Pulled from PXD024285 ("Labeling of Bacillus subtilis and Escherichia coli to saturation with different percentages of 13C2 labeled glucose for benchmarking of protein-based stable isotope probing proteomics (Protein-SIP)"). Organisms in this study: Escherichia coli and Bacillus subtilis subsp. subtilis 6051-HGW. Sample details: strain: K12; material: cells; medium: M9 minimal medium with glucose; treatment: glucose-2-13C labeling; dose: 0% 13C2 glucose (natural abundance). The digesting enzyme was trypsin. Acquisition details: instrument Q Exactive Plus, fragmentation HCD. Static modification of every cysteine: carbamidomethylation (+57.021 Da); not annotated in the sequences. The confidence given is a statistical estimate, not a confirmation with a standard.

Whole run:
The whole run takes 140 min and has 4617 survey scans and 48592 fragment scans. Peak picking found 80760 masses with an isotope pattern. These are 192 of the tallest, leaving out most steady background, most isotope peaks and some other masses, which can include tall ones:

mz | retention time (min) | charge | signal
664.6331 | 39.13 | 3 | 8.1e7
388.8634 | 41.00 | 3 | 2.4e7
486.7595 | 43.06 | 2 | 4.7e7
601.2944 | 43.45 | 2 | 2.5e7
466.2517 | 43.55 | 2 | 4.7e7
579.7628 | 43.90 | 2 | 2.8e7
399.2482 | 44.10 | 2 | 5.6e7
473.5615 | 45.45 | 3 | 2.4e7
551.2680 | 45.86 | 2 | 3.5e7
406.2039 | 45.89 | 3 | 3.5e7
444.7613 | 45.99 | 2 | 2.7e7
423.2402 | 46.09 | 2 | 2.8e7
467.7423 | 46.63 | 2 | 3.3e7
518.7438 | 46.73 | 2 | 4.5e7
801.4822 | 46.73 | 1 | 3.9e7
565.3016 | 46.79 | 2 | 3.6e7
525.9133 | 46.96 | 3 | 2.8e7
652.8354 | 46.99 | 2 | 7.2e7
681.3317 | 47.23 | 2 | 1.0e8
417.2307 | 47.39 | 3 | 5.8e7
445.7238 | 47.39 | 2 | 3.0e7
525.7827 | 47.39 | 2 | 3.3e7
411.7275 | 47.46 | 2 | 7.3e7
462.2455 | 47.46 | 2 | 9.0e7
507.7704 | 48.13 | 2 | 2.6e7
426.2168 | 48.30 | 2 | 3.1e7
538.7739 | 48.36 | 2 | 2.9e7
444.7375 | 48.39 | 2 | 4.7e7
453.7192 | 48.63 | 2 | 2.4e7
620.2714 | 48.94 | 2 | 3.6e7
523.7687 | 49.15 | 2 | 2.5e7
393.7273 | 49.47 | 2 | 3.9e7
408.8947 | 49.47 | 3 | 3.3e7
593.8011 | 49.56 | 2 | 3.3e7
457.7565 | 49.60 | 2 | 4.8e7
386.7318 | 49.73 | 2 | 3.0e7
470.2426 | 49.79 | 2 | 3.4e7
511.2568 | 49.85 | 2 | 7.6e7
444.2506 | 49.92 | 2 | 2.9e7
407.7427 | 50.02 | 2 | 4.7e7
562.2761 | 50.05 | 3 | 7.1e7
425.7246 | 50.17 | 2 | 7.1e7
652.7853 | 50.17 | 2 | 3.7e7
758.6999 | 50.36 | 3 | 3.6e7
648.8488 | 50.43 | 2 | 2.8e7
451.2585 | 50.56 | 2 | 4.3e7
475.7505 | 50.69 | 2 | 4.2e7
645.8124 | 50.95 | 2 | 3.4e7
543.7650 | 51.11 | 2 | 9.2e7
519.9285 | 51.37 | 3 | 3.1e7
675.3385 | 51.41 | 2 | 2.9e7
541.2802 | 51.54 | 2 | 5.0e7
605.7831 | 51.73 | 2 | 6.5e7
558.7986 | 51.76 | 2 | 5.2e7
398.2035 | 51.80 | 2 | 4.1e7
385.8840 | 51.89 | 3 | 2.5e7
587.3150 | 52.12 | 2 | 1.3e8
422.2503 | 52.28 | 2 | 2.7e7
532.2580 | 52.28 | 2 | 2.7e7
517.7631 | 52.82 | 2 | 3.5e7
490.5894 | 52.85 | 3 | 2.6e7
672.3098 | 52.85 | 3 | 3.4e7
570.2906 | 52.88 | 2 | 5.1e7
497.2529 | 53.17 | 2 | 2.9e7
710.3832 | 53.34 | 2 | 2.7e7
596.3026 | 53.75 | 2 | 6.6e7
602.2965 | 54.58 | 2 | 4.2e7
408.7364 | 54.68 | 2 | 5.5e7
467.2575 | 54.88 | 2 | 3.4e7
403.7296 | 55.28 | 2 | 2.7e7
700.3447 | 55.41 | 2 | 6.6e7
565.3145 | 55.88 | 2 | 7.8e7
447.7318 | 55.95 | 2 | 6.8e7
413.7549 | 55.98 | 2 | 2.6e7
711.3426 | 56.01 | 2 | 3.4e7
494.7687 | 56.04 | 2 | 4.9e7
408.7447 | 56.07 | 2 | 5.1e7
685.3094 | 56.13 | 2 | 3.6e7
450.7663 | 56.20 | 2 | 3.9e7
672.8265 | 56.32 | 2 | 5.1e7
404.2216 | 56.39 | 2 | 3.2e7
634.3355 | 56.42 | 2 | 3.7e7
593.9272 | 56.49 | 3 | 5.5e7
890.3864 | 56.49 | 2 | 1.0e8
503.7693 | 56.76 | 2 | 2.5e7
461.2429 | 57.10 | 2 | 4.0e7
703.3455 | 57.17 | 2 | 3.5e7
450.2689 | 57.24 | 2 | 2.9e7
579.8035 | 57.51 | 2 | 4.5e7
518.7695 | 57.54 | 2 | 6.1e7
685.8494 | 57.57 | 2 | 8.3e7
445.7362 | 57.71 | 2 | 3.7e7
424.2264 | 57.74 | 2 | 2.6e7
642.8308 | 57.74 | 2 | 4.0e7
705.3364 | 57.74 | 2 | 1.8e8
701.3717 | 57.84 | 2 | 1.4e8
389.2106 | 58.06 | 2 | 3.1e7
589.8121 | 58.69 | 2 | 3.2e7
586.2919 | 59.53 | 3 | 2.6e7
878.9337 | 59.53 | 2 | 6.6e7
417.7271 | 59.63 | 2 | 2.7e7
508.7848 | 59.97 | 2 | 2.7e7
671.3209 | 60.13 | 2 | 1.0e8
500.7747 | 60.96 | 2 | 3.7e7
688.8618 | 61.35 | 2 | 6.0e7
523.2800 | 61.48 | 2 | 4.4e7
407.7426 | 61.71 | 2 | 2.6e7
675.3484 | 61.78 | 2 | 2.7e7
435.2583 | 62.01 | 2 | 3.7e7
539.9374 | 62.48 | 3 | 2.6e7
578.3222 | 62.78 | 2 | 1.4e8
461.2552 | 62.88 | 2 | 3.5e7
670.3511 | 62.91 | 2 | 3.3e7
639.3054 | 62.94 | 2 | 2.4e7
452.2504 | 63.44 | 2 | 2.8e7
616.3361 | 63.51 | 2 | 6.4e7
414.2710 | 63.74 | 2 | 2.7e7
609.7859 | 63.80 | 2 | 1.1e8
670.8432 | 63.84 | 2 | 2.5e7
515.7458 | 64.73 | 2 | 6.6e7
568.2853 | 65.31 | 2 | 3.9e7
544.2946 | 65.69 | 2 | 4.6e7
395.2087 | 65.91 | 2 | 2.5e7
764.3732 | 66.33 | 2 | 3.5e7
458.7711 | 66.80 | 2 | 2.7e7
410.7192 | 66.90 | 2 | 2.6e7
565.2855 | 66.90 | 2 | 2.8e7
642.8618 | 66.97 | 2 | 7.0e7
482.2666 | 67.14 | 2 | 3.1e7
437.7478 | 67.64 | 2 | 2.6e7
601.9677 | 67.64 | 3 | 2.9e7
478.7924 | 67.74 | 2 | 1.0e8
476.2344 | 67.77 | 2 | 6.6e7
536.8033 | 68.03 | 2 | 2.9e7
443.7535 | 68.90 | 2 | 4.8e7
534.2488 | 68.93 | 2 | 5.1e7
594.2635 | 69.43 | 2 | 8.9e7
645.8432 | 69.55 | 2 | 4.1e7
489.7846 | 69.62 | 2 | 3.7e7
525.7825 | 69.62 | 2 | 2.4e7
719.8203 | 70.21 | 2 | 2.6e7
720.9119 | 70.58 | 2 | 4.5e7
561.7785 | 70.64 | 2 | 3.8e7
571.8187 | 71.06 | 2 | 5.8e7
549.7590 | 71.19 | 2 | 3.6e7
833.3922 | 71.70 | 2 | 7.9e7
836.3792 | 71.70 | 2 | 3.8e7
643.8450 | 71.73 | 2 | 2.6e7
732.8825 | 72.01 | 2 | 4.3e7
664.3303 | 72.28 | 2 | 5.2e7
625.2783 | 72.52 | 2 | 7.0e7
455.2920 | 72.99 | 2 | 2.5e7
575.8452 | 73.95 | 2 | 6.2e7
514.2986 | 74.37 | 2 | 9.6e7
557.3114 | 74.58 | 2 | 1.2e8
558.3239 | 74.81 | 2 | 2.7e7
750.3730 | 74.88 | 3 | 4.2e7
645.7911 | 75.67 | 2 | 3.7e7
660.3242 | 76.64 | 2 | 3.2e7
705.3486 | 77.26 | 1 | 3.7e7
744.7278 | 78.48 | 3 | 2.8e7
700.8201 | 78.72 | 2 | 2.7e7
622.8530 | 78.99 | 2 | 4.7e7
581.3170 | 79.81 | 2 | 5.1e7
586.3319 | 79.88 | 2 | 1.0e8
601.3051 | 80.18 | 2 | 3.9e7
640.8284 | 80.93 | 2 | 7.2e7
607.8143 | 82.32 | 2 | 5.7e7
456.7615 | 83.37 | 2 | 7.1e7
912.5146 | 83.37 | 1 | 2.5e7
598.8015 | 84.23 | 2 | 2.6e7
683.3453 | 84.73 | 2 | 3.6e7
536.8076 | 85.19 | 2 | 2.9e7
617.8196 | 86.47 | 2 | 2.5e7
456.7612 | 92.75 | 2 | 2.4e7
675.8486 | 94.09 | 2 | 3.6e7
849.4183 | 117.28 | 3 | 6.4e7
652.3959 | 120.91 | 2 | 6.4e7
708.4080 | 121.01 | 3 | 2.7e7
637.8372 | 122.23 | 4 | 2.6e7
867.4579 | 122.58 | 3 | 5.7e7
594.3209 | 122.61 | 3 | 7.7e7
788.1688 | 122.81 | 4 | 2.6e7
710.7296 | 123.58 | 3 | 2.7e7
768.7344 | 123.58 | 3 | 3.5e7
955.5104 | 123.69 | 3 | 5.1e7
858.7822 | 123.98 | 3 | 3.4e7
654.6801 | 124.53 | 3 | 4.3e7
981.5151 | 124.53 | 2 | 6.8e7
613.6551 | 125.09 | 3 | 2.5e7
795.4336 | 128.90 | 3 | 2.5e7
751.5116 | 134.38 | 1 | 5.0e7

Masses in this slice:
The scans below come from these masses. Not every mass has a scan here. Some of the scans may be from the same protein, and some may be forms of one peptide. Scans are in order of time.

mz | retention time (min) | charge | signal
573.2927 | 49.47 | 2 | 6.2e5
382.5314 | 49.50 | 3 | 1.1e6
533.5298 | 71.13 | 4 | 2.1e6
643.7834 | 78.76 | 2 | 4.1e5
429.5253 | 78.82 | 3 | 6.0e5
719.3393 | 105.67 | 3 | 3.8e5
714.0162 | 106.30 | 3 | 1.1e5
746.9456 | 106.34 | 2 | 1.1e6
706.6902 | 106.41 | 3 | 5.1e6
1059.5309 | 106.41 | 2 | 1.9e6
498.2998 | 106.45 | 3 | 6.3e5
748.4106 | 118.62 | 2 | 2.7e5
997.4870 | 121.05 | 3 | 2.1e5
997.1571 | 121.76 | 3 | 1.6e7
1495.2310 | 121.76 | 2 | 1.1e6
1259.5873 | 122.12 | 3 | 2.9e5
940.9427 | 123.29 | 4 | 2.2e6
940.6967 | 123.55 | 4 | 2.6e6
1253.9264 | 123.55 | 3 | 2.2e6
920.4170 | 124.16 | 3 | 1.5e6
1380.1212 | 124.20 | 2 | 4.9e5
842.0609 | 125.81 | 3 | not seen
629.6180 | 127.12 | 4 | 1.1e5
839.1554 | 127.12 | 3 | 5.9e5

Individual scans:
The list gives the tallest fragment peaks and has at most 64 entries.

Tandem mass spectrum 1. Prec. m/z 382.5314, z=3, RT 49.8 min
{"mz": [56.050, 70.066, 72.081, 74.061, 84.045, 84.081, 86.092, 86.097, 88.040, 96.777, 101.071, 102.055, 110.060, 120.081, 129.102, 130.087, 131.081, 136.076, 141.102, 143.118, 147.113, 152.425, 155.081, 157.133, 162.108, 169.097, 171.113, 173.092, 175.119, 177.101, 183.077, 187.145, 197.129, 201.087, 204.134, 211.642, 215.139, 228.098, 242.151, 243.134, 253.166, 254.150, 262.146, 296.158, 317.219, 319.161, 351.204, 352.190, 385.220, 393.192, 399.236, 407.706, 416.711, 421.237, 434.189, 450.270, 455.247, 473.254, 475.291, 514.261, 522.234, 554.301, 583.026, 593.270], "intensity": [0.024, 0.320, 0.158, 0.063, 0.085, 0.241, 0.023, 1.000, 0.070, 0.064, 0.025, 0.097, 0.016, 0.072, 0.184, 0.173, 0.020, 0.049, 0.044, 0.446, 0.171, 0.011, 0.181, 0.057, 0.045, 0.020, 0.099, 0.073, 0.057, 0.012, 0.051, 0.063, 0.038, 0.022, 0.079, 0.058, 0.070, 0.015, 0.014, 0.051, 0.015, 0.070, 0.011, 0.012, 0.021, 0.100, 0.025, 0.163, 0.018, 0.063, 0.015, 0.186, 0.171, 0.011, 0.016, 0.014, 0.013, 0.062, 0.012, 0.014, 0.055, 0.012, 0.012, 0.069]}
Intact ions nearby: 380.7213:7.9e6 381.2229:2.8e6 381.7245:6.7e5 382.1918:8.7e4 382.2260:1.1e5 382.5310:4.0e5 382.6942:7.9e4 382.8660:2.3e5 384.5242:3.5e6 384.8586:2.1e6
Sequence: EALELRDGDK, 0.99
Marked peaks:
147.113	y(1)
74.061	y(1)²⁺
319.161	y(3)
434.189	y(4)
352.190	y(6)²⁺
416.711	y(7)²⁺
473.254	y(8)²⁺
201.087	b(2)
129.102	y(1)-H2O
130.087	y(1)-NH3
407.706	y(7)-H2O²⁺
183.077	b(2)-H2O
296.158	b(3)-H2O
102.055	a(1)
173.092	a(2)
215.139	internal-LE-CO
243.134	internal-LE
385.220	internal-LRD
399.236	internal-ELR
514.261	internal-ELRD
84.045	immonium E-H2O
84.081	immonium K-NH3
86.097	immonium L/I
88.040	immonium D

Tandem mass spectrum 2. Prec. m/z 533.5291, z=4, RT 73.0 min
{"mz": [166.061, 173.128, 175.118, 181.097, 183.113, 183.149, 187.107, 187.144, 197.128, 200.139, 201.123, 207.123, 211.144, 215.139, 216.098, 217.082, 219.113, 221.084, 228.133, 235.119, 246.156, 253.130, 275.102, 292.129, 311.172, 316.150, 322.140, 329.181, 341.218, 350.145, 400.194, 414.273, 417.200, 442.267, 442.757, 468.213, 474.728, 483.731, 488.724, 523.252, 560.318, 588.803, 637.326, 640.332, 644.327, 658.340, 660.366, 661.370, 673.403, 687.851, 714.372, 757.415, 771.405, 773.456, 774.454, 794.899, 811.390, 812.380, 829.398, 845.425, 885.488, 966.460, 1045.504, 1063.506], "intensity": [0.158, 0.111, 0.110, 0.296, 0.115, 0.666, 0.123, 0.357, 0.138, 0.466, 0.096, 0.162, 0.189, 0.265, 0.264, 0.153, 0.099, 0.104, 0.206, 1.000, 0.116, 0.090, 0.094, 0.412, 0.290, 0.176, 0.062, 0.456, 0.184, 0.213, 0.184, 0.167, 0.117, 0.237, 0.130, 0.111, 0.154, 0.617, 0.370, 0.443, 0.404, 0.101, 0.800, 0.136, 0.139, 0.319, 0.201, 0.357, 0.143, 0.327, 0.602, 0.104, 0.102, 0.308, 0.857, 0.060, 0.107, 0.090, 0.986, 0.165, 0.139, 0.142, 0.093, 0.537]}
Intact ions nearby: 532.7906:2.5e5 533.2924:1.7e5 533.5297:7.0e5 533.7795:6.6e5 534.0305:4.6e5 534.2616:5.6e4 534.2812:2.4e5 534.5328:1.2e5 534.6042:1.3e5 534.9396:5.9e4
Sequence: unassigned

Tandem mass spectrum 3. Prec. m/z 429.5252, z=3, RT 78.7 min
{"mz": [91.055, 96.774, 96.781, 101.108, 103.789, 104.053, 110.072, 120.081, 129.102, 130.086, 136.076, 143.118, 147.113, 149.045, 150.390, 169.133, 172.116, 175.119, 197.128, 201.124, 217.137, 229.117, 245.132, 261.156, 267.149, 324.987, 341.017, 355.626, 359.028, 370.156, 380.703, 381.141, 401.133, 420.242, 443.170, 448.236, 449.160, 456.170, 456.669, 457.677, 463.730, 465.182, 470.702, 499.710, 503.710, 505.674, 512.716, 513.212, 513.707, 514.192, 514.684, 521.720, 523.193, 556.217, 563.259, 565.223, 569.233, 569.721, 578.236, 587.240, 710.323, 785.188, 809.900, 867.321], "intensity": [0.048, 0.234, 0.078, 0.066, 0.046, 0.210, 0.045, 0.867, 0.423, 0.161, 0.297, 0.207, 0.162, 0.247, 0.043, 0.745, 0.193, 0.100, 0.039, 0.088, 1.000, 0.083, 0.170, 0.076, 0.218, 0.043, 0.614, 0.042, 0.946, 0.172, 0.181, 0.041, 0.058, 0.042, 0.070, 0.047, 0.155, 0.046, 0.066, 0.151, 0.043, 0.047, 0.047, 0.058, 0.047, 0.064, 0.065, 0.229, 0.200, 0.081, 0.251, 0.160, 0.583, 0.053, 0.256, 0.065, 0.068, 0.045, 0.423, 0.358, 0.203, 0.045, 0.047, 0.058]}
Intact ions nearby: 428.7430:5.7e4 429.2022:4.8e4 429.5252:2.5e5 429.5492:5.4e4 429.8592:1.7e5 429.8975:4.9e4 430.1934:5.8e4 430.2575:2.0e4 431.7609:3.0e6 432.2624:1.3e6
Sequence: IMIDLDGTENK with a calcium ion in place of two protons (+37.947 Da); the site is not settled, 0.90
Marked peaks:
147.113	y(1)
261.156	y(2)
465.182	y(8)²⁺
521.720	y(9)²⁺
587.240	y(10)²⁺
245.132	b(2)
129.102	y(1)-H2O
130.086	y(1)-NH3
456.170	y(8)-H2O²⁺
456.669	y(8)-NH3²⁺
512.716	y(9)-H2O²⁺
513.212	y(9)-NH3²⁺
578.236	y(10)-H2O²⁺
217.137	a(2)
101.108	immonium K
104.053	immonium M

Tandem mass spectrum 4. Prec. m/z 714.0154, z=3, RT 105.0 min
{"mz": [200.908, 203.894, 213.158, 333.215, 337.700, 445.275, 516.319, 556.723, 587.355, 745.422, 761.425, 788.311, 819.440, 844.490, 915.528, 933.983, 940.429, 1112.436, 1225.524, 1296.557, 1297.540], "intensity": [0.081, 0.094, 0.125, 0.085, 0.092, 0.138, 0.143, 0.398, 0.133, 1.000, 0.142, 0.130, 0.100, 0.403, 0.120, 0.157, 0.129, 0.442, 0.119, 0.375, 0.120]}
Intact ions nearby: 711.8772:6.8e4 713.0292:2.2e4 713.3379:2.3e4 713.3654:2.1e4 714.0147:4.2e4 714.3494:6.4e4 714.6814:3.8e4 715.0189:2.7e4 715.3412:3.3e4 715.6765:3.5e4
Sequence: SGETEDATIADLAVGTAAGQIK + a sodium ion in place of a proton (+21.982 Da) (site open), 0.40; alternatively something else, 0.60
Marked peaks:
445.275	y(4)
516.319	y(5)
587.355	y(6)
745.422	y(8)
844.490	y(9)
915.528	y(10)
761.425	y(16)²⁺
933.983	y(19)²⁺
1112.436	b(11)
1225.524	b(12)
1296.557	b(13)

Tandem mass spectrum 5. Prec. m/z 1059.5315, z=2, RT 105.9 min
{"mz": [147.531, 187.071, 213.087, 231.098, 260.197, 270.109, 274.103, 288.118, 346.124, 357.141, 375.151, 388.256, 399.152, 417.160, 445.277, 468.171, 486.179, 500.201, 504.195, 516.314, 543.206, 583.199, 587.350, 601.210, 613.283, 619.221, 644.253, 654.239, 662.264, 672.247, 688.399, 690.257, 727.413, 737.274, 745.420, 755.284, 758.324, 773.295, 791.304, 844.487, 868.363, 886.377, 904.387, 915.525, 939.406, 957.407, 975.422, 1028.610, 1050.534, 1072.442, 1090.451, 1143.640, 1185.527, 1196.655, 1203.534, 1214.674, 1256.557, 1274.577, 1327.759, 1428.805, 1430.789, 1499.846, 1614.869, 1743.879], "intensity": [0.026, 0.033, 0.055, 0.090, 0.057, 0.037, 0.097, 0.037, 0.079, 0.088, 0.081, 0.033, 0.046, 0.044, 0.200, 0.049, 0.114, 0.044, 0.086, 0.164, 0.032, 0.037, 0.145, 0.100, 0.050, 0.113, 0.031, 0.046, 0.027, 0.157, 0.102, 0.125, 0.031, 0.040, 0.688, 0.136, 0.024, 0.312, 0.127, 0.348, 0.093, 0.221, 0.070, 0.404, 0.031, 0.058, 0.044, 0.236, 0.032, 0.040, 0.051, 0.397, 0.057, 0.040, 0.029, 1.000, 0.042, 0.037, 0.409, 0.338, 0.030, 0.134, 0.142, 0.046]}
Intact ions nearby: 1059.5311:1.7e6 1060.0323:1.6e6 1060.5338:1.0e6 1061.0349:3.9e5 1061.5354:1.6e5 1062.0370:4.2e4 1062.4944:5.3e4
Sequence: SGETEDATIADLAVGTAAGQIK, 0.99
Marked peaks:
260.197	y(2)
388.256	y(3)
445.277	y(4)
516.314	y(5)
587.350	y(6)
688.399	y(7)
745.420	y(8)
844.487	y(9)
915.525	y(10)
1028.610	y(11)
1143.640	y(12)
1214.674	y(13)
1327.759	y(14)
1428.805	y(15)
1499.846	y(16)
1614.869	y(17)
274.103	b(3)
375.151	b(4)
504.195	b(5)
619.221	b(6)
690.257	b(7)
791.304	b(8)
904.387	b(9)
975.422	b(10)
1090.451	b(11)
1203.534	b(12)
1274.577	b(13)
727.413	y(8)-H2O
1196.655	y(13)-H2O
357.141	b(4)-H2O
486.179	b(5)-H2O
601.210	b(6)-H2O
672.247	b(7)-H2O
773.295	b(8)-H2O
886.377	b(9)-H2O
957.407	b(10)-H2O
1072.442	b(11)-H2O
1185.527	b(12)-H2O
1256.557	b(13)-H2O
662.264	a(7)
1050.534	prec-H2O²⁺
187.071	internal-GE
213.087	internal-ET-H2O
231.098	internal-ET
270.109	internal-GET-H2O
288.118	internal-GET
346.124	internal-TED
417.160	internal-GETE

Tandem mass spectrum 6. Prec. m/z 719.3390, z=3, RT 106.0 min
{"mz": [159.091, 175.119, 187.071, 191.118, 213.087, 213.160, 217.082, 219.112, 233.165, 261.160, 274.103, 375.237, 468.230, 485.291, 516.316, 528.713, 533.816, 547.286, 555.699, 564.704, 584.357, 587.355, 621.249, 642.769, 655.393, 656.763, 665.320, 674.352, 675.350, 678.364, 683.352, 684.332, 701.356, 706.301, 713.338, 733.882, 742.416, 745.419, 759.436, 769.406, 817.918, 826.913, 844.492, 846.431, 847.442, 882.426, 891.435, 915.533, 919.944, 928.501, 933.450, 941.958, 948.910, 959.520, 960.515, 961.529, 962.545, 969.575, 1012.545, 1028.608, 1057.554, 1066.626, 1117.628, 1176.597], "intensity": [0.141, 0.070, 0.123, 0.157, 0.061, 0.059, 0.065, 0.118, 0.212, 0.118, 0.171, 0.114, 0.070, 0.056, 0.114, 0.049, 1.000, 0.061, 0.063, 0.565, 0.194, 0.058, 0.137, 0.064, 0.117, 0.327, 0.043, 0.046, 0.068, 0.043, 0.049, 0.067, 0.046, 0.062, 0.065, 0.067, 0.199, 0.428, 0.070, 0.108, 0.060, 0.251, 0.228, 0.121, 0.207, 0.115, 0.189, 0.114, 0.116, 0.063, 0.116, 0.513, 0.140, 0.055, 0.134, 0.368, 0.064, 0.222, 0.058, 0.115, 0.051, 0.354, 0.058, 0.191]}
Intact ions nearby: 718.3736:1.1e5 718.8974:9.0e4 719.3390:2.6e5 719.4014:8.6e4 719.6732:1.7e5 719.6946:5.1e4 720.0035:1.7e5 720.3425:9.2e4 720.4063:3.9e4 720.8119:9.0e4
Compared with scan 5, this peptide measures about 37.95 Da heavier. Shared peaks include scan 5's b(3), y(5), y(6), y(8), y(9), y(10) and y(11).
Sequence: SGETEDATIADLAVGTAAGQIK with a calcium ion in place of two protons (+37.947 Da); the site is not settled, 0.90
Marked peaks:
516.316	y(5)
587.355	y(6)
745.419	y(8)
844.492	y(9)
915.533	y(10)
1028.608	y(11)
683.352	y(14)²⁺
733.882	y(15)²⁺
769.406	y(16)²⁺
826.913	y(17)²⁺
891.435	y(18)²⁺
941.958	y(19)²⁺
274.103	b(3)
674.352	y(14)-H2O²⁺
817.918	y(17)-H2O²⁺
882.426	y(18)-H2O²⁺
933.450	y(19)-NH3²⁺
713.338	prec-H2O³⁺

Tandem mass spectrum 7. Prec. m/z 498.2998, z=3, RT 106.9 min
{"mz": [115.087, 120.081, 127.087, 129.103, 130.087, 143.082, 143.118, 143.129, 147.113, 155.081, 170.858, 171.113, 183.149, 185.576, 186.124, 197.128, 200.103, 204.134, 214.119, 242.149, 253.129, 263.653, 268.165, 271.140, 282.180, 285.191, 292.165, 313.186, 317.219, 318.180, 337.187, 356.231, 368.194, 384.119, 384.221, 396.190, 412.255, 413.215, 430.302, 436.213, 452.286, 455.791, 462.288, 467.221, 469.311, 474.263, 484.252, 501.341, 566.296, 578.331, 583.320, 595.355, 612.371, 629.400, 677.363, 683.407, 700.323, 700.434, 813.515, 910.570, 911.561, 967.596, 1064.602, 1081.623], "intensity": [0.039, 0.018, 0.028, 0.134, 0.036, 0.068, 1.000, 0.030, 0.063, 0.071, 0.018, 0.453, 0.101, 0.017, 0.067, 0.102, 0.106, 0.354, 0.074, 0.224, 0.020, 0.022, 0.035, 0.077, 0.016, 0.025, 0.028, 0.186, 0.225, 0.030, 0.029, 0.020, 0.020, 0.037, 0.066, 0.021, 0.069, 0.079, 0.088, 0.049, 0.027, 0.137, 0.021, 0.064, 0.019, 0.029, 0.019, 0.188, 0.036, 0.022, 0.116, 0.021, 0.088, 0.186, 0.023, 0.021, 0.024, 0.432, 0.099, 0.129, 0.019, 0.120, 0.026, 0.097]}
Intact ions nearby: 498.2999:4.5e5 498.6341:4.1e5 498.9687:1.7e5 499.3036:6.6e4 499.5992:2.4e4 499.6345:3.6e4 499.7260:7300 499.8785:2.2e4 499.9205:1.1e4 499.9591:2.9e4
Sequence: AVAAVNGPIAQALIGK, 0.99
Marked peaks:
147.113	y(1)
204.134	y(2)
317.219	y(3)
430.302	y(4)
501.341	y(5)
629.400	y(6)
700.434	y(7)
813.515	y(8)
910.570	y(9)
455.791	y(9)²⁺
967.596	y(10)
171.113	b(2)
242.149	b(3)
313.186	b(4)
412.255	b(5)
583.320	b(7)
129.103	y(1)-H2O
130.087	y(1)-NH3
186.124	y(2)-H2O
612.371	y(6)-NH3
683.407	y(7)-NH3
1064.602	y(11)-NH3
566.296	b(7)-NH3
143.118	a(2)
285.191	a(4)
115.087	internal-AA-CO
127.087	internal-GP-CO
143.082	internal-AA
155.081	internal-GP
200.103	internal-AQ
214.119	internal-VN
268.165	internal-GPI
271.140	internal-VNG
282.180	internal-PIA
368.194	internal-VNGP
384.221	internal-IAQA

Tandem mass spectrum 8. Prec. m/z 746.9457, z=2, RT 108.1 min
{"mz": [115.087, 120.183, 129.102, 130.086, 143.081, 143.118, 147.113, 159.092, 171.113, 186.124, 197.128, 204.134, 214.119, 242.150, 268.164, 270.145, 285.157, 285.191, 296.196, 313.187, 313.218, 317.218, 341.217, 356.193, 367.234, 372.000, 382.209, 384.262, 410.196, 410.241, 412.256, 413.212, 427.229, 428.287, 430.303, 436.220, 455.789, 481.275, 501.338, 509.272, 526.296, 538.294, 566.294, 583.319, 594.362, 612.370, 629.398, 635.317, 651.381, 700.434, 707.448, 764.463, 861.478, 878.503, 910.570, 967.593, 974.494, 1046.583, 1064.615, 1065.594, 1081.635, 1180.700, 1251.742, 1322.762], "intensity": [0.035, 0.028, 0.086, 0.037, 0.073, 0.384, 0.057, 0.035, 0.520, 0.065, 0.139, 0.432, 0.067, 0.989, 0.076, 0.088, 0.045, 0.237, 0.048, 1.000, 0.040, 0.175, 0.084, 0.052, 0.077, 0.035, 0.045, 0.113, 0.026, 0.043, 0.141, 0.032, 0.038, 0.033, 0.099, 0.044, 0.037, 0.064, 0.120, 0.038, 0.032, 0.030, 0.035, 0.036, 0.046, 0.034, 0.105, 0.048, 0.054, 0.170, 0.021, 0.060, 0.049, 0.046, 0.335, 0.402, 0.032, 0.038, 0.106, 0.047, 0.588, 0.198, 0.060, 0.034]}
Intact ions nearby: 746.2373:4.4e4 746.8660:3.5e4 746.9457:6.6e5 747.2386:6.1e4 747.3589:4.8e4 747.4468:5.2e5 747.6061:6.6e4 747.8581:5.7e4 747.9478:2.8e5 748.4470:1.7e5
Same neutral mass as scan 7, in a different charge state. Shared peaks include that scan's y(3), y(4), y(5), y(6), y(7), y(9), y(9)²⁺ and y(10).
Sequence: AVAAVNGPIAQALIGK, 0.99
Marked peaks:
147.113	y(1)
204.134	y(2)
317.218	y(3)
430.303	y(4)
501.338	y(5)
629.398	y(6)
700.434	y(7)
910.570	y(9)
455.789	y(9)²⁺
967.593	y(10)
1081.635	y(11)
1180.700	y(12)
1251.742	y(13)
171.113	b(2)
242.150	b(3)
313.187	b(4)
412.256	b(5)
526.296	b(6)
583.319	b(7)
129.102	y(1)-H2O
130.086	y(1)-NH3
186.124	y(2)-H2O
612.370	y(6)-NH3
1064.615	y(11)-NH3
509.272	b(6)-NH3
566.294	b(7)-NH3
143.118	a(2)
285.191	a(4)
384.262	a(5)
115.087	internal-AA-CO
143.081	internal-AA
214.119	internal-VN
268.164	internal-GPI
285.157	internal-AVN
341.217	internal-VAAV
356.193	internal-AAVN
382.209	internal-NGPI
410.241	internal-PIAQ
481.275	internal-PIAQA
594.362	internal-PIAQAL

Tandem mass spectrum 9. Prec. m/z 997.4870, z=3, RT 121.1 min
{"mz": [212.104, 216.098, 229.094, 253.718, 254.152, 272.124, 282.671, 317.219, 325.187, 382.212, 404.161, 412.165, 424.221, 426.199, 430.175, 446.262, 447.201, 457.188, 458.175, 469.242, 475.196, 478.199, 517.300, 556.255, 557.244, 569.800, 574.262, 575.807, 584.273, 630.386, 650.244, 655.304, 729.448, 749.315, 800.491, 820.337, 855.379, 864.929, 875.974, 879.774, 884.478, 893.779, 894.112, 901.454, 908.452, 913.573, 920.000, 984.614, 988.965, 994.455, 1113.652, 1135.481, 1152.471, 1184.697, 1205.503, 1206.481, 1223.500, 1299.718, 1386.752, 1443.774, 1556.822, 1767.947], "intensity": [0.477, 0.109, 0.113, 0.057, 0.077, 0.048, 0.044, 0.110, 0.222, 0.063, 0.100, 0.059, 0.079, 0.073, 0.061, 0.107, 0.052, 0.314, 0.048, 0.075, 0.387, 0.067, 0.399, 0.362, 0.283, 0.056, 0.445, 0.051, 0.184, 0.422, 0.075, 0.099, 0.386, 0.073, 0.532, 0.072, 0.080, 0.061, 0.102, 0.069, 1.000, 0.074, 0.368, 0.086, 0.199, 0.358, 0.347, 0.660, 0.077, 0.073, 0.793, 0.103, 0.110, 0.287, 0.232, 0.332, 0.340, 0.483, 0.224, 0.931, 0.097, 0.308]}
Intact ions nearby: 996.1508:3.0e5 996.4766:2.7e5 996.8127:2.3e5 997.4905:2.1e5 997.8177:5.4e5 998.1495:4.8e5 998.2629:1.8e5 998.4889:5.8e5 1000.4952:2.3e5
Sequence: GMNTAVGDEGGYAPNLGSN[Deamidated]AEALAVIAEAVK, 0.99
Marked peaks:
317.219	y(3)
446.262	y(4)
517.300	y(5)
630.386	y(6)
729.448	y(7)
800.491	y(8)
913.573	y(9)
984.614	y(10)
1113.652	y(11)
1184.697	y(12)
1299.718	y(13)
1386.752	y(14)
1443.774	y(15)
1767.947	y(18)
884.478	y(18)²⁺
920.000	y(19)²⁺
404.161	b(4)
475.196	b(5)
574.262	b(6)
1152.471	b(12)
1223.500	b(13)
875.974	y(18)-NH3²⁺
457.188	b(5)-H2O
458.175	b(5)-NH3
556.255	b(6)-H2O
557.244	b(6)-NH3
1205.503	b(13)-H2O
1206.481	b(13)-NH3
447.201	a(5)
212.104	internal-PN
216.098	internal-NT
272.124	internal-VGD
325.187	internal-PNL
382.212	internal-PNLG
469.242	internal-PNLGS
584.273	internal-PNLGSN[Deamidated]

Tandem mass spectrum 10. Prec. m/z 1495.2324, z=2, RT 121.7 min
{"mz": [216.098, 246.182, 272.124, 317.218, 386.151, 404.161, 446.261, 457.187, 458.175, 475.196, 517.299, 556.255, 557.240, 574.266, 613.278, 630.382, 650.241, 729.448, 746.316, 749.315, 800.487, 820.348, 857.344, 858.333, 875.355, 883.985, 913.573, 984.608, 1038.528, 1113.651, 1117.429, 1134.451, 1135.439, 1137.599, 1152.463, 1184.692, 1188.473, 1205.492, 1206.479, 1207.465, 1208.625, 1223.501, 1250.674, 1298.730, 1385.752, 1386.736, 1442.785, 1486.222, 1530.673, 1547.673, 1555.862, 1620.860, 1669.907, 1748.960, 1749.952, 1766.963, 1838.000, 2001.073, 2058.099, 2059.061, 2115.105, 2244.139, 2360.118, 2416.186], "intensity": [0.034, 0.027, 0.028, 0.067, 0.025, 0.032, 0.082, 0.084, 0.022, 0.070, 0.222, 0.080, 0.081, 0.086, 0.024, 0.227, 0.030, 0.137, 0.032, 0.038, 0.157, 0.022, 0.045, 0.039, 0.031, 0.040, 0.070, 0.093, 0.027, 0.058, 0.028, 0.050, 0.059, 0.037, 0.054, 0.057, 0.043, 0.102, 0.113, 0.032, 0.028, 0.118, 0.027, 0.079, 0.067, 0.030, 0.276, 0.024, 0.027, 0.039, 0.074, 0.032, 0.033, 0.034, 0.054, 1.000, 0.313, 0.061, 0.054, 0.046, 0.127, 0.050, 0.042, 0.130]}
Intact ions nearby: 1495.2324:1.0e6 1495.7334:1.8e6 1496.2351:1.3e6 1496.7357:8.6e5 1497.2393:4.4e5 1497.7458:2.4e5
Against scan 9, this peptide measures about 0.99 Da lighter. The peaks in common include scan 9's y(5), y(6), y(7), y(8), y(9), y(10), y(11) and y(12). Shifted by that mass, divided by the ion's charge: scan 9's y(13) to 1298.730, y(14) to 1385.752, y(15) to 1442.785, y(18) to 1766.963, y(18)²⁺ to 883.985.
Sequence: GMNTAVGDEGGYAPNLGSNAEALAVIAEAVK, 0.99
Marked peaks:
246.182	y(2)
317.218	y(3)
446.261	y(4)
517.299	y(5)
630.382	y(6)
729.448	y(7)
800.487	y(8)
913.573	y(9)
984.608	y(10)
1113.651	y(11)
1184.692	y(12)
1298.730	y(13)
1385.752	y(14)
1442.785	y(15)
1555.862	y(16)
1669.907	y(17)
1766.963	y(18)
883.985	y(18)²⁺
1838.000	y(19)
2001.073	y(20)
2058.099	y(21)
2115.105	y(22)
2244.139	y(23)
2416.186	y(25)
404.161	b(4)
475.196	b(5)
574.266	b(6)
746.316	b(8)
875.355	b(9)
1152.463	b(12)
1223.501	b(13)
1547.673	b(16)
1748.960	y(18)-H2O
1749.952	y(18)-NH3
386.151	b(4)-H2O
457.187	b(5)-H2O
458.175	b(5)-NH3
556.255	b(6)-H2O
557.240	b(6)-NH3
613.278	b(7)-H2O
857.344	b(9)-H2O
858.333	b(9)-NH3
1134.451	b(12)-H2O
1135.439	b(12)-NH3
1205.492	b(13)-H2O
1206.479	b(13)-NH3
1486.222	prec-H2O²⁺
216.098	internal-NT
272.124	internal-VGD

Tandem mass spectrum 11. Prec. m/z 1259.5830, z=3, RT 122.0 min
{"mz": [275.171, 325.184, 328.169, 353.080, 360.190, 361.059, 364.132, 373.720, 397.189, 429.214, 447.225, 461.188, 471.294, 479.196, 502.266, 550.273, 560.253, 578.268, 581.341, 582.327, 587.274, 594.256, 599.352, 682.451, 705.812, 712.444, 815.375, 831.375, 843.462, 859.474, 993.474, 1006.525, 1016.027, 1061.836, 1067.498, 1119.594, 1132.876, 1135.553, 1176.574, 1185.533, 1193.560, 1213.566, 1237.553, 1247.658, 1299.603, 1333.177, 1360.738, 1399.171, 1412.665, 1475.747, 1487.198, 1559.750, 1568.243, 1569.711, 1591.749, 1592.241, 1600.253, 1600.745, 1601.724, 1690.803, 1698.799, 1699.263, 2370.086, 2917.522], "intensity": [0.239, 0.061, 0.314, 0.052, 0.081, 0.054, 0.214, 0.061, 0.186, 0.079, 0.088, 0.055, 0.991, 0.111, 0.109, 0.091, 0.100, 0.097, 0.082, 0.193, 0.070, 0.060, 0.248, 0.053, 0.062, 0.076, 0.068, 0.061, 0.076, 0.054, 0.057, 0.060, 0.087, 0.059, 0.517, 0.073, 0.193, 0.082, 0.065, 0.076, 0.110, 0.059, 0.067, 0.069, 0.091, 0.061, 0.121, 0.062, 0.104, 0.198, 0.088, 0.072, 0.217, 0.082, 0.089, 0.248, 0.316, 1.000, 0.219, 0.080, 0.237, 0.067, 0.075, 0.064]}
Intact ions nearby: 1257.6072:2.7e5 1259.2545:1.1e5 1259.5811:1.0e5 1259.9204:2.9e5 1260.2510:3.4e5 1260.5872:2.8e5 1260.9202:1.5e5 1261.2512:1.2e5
Sequence: YSMPVPM[Oxidation]MNIIN[Deamidated]GGEHADNNVDIQEFMIQPVGAK, 0.35; alternatively YSMPVPMM[Oxidation]NIINGGEHADN[Deamidated]NVDIQEFMIQPVGAK, 0.20; alternatively YSMPVPM[Oxidation]MNIINGGEHADN[Deamidated]NVDIQEFMIQPVGAK, 0.15; alternatively YSMPVPM[Oxidation]MNIINGGEHADNN[Deamidated]VDIQEFMIQPVGAK, 0.10; alternatively something else, 0.20
Marked peaks (first sequence):
275.171	y(3)
471.294	y(5)
599.352	y(6)
712.444	y(7)
843.462	y(8)
1119.594	y(10)
1247.658	y(11)
1360.738	y(12)
1475.747	y(13)
1412.665	y(26)²⁺
1600.253	y(29)²⁺
479.196	b(4)
578.268	b(5)
582.327	y(6)-NH3
1568.243	y(29)-CH4SO²⁺
1591.749	y(29)-NH3²⁺
364.132	b(3)-H2O
461.188	b(4)-H2O
560.253	b(5)-H2O
550.273	a(5)
328.169	internal-MPV
1592.241	y(29)-NH3²⁺ M+1
1600.745	y(29)²⁺ M+1

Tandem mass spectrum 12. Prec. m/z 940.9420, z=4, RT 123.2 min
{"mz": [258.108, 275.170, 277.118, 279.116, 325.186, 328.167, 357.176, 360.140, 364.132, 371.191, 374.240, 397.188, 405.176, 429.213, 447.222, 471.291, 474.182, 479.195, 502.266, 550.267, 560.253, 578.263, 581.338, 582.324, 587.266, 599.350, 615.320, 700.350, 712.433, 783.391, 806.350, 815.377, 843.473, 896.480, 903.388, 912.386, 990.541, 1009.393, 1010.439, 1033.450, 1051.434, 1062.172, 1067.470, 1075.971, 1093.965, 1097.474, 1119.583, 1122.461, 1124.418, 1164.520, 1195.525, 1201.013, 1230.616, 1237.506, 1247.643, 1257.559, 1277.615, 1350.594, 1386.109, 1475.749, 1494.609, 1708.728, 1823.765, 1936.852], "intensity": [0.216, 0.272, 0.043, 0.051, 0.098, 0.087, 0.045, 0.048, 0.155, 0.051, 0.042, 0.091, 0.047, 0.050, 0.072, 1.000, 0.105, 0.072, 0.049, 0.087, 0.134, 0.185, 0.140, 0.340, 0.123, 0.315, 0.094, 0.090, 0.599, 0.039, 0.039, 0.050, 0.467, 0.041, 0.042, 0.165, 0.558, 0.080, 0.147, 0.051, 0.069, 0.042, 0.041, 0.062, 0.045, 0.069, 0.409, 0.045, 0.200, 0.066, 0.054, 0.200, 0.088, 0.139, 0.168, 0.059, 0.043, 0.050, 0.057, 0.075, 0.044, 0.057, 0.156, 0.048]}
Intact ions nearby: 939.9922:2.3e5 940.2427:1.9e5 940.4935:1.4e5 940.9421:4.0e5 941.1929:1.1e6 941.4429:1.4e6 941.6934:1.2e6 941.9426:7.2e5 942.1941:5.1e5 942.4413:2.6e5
Sequence: YSMPVPMMNIIN[Deamidated]GGEHADNNVDIQEFMIQPVGAK, 0.65; alternatively YSMPVPMMNIINGGEHADN[Deamidated]NVDIQEFMIQPVGAK, 0.10; alternatively YSMPVPMMNIINGGEHADNN[Deamidated]VDIQEFMIQPVGAK, 0.10
Marked peaks (first sequence):
275.170	y(3)
374.240	y(4)
471.291	y(5)
599.350	y(6)
712.433	y(7)
843.473	y(8)
990.541	y(9)
1119.583	y(10)
1247.643	y(11)
1475.749	y(13)
479.195	b(4)
578.263	b(5)
806.350	b(7)
1051.434	b(9)
1164.520	b(10)
1277.615	b(11)
1093.965	b(20)²⁺
1201.013	b(22)²⁺
1257.559	b(23)²⁺
1386.109	b(25)²⁺
582.324	y(6)-NH3
1230.616	y(11)-NH3
615.320	y(11)-H2O²⁺
364.132	b(3)-H2O
560.253	b(5)-H2O
550.267	a(5)
258.108	internal-QE
277.118	internal-EF
279.116	internal-FM
325.186	internal-QPV
328.167	internal-MPV
357.176	internal-DIQ
360.140	internal-PMM
371.191	internal-IQE
405.176	internal-QEF
474.182	internal-PMMN
587.266	internal-PMMNI
700.350	internal-PMMNII

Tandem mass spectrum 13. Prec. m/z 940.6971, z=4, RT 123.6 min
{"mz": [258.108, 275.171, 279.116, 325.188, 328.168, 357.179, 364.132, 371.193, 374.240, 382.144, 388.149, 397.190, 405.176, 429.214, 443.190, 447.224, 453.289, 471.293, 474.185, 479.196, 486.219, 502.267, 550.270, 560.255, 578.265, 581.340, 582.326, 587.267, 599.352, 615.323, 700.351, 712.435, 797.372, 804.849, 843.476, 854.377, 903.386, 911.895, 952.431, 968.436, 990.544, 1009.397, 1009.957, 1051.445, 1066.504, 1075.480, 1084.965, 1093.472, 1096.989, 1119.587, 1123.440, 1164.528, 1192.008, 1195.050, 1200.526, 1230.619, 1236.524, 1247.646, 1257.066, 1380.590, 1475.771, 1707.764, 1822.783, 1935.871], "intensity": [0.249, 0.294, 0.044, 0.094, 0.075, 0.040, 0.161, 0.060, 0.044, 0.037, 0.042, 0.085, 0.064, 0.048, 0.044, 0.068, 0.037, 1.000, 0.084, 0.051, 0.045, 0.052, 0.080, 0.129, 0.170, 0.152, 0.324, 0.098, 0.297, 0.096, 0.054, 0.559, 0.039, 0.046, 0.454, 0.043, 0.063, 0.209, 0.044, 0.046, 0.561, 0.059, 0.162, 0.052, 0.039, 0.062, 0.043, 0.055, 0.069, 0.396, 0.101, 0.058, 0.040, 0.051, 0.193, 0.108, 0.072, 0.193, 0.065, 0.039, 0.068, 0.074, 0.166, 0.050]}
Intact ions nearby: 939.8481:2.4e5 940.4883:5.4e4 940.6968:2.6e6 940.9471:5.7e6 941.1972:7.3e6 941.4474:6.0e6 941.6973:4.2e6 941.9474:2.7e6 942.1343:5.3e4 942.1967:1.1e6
Sequence: YSMPVPMMNIINGGEHADNNVDIQEFMIQPVGAK, 0.99
Marked peaks:
275.171	y(3)
374.240	y(4)
471.293	y(5)
599.352	y(6)
712.435	y(7)
843.476	y(8)
990.544	y(9)
1119.587	y(10)
1247.646	y(11)
382.144	b(3)
479.196	b(4)
578.265	b(5)
1051.445	b(9)
1164.528	b(10)
1093.472	b(20)²⁺
1200.526	b(22)²⁺
1257.066	b(23)²⁺
582.326	y(6)-NH3
1230.619	y(11)-NH3
615.323	y(11)-H2O²⁺
364.132	b(3)-H2O
560.255	b(5)-H2O
1084.965	b(20)-NH3²⁺
1192.008	b(22)-NH3²⁺
550.270	a(5)
258.108	internal-QE
279.116	internal-FM
325.188	internal-QPV
328.168	internal-MPV
357.179	internal-DIQ
371.193	internal-IQE
405.176	internal-QEF
443.190	internal-DNNV
474.185	internal-PMMN
486.219	internal-DIQE
587.267	internal-PMMNI
700.351	internal-PMMNII

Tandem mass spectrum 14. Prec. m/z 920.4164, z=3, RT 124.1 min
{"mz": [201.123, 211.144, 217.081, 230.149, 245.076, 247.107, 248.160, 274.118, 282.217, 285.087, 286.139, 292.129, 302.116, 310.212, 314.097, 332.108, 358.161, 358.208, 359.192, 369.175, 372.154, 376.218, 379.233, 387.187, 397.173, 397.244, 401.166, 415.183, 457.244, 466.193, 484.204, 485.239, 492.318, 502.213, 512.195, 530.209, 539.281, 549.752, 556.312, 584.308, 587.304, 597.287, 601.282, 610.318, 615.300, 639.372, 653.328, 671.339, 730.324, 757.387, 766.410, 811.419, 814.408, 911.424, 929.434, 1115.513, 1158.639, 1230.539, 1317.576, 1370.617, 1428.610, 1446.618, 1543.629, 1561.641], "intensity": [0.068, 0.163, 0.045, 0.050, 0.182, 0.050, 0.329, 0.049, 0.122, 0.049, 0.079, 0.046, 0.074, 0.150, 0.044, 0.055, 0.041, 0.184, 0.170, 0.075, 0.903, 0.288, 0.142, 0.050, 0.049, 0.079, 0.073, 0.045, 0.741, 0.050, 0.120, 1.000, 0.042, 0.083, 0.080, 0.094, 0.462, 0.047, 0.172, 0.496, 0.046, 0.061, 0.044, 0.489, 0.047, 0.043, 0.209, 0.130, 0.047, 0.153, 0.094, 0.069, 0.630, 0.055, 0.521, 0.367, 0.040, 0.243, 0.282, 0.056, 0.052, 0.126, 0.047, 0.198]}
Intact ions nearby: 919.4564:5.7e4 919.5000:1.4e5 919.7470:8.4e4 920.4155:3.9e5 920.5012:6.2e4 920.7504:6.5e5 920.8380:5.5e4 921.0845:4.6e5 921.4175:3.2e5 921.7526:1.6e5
Sequence: [Gln->pyro-Glu]-QYPIVSIEDGLDESDWDGFAYQTK, 0.99
Marked peaks:
248.160	y(2)
376.218	y(3)
539.281	y(4)
610.318	y(5)
757.387	y(6)
814.408	y(7)
929.434	y(8)
1115.513	y(9)
1230.539	y(10)
1317.576	y(11)
1446.618	y(12)
1561.641	y(13)
372.154	b(3)
485.239	b(4)
584.308	b(5)
671.339	b(6)
230.149	y(2)-H2O
358.208	y(3)-H2O
359.192	y(3)-NH3
911.424	y(8)-H2O
549.752	y(9)-NH3²⁺
1428.610	y(12)-H2O
1543.629	y(13)-H2O
653.328	b(6)-H2O
766.410	b(7)-H2O
247.107	a(2)
457.244	a(4)
556.312	a(5)
201.123	internal-SI
211.144	internal-PI
217.081	internal-ES
245.076	internal-ED
286.139	internal-DGL
292.129	internal-YQ
310.212	internal-PIV
314.097	internal-DES-H2O
332.108	internal-DES
358.161	internal-IED
397.244	internal-PIVS
401.166	internal-DGLD
415.183	internal-IEDG
639.372	internal-PIVSIE

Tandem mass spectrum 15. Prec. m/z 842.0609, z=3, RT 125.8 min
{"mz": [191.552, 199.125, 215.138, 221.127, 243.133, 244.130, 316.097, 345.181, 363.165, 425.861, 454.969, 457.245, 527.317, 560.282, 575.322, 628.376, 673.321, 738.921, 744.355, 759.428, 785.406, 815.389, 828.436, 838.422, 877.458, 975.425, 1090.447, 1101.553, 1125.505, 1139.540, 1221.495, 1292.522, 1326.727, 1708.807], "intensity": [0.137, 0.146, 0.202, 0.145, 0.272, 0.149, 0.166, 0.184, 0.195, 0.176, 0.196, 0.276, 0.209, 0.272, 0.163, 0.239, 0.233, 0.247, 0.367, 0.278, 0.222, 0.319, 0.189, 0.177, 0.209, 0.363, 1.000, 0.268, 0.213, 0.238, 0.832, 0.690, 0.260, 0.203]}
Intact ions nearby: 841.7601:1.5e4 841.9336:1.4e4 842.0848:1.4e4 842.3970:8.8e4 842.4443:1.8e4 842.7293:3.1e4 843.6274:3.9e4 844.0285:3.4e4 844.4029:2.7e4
Sequence: AAGYELGKDITLAMDCAASEFYK, 0.90
Marked peaks:
457.245	y(3)
673.321	y(5)
744.355	y(6)
815.389	y(7)
975.425	y(8)
1090.447	y(9)
1221.495	y(10)
1292.522	y(11)
363.165	b(4)
560.282	b(11)²⁺
1101.553	b(11)-H2O
215.138	internal-IT
243.133	internal-EL
244.130	internal-KD

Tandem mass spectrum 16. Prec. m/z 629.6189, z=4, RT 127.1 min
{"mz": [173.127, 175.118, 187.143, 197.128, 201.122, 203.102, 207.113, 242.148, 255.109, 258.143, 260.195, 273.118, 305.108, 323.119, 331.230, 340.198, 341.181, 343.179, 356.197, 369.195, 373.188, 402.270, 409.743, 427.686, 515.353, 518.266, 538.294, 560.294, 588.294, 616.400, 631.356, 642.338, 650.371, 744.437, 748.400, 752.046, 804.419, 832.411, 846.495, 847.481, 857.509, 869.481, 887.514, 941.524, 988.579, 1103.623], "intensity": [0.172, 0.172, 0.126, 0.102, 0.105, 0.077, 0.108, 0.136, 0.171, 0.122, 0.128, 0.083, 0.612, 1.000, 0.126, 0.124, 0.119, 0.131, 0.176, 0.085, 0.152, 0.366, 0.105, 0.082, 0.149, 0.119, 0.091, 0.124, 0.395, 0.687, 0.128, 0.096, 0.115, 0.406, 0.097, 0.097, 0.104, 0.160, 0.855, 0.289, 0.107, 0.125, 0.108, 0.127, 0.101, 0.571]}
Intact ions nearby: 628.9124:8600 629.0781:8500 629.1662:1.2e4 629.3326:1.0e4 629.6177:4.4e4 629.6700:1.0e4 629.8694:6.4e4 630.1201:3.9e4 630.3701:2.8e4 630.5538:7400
Sequence: GIANSILIKFNQIGSLTETLAAIK, 0.90
Marked peaks:
260.195	y(2)
331.230	y(3)
402.270	y(4)
515.353	y(5)
616.400	y(6)
846.495	y(8)
1103.623	y(11)
242.148	b(3)
650.371	b(12)²⁺
538.294	b(6)-H2O
941.524	b(18)-H2O²⁺
255.109	internal-ANS-H2O
258.143	internal-IGS
273.118	internal-ANS
518.266	internal-KFNQ

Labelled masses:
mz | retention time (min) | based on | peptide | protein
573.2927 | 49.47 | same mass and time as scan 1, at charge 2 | EALELRDGDK | eno
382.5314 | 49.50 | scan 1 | EALELRDGDK | eno
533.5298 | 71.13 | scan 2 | unlabelled | -
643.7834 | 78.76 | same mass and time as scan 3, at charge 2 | IMIDLDGTENK, carrying a calcium ion in place of two protons (+37.947 Da) at an undetermined site | eno
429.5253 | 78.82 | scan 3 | IMIDLDGTENK + a calcium ion in place of two protons (+37.947 Da) (site open) | eno
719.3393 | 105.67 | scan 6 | SGETEDATIADLAVGTAAGQIK + a calcium ion in place of two protons (+37.947 Da) (site open) | eno
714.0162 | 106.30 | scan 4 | SGETEDATIADLAVGTAAGQIK with a sodium ion in place of a proton (+21.982 Da); the site is not settled (only a guess) | eno, if the peptide is right
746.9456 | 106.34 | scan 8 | AVAAVNGPIAQALIGK | eno
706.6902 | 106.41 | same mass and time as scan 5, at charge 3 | SGETEDATIADLAVGTAAGQIK | eno
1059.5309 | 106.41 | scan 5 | SGETEDATIADLAVGTAAGQIK | eno
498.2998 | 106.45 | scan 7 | AVAAVNGPIAQALIGK | eno
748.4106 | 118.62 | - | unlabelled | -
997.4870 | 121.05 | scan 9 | GMNTAVGDEGGYAPNLGSN[Deamidated]AEALAVIAEAVK | eno
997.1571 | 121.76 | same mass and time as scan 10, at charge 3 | GMNTAVGDEGGYAPNLGSNAEALAVIAEAVK | eno
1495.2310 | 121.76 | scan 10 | GMNTAVGDEGGYAPNLGSNAEALAVIAEAVK | eno
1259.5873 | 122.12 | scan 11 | YSMPVPM[Oxidation]MNIIN[Deamidated]GGEHADNNVDIQEFMIQPVGAK (only a guess) | eno, if the peptide is right
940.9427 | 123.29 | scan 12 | YSMPVPMMNIIN[Deamidated]GGEHADNNVDIQEFMIQPVGAK (site uncertain) | eno
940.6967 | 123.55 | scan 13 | YSMPVPMMNIINGGEHADNNVDIQEFMIQPVGAK | eno
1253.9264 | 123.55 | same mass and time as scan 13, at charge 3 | YSMPVPMMNIINGGEHADNNVDIQEFMIQPVGAK | eno
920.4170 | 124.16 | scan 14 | [Gln->pyro-Glu]-QYPIVSIEDGLDESDWDGFAYQTK | eno
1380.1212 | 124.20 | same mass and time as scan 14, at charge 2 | [Gln->pyro-Glu]-QYPIVSIEDGLDESDWDGFAYQTK | eno
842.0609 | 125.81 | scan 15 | AAGYELGKDITLAMDCAASEFYK | eno
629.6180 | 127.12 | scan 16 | GIANSILIKFNQIGSLTETLAAIK | eno
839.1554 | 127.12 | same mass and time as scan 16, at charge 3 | GIANSILIKFNQIGSLTETLAAIK | eno

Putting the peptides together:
- Scans 1, 3, 5, 6, 7, 8, 9, 10, 12, 13, 14, 15 and 16: 9 peptides of Enolase (eno, P0A6Q1). These scans cover residues 47-56, 67-82, 93-103, 144-177, 201-254, 283-306, 334-357 and 372-393 of its 432 residues. Scans 4 and 11 may belong here too.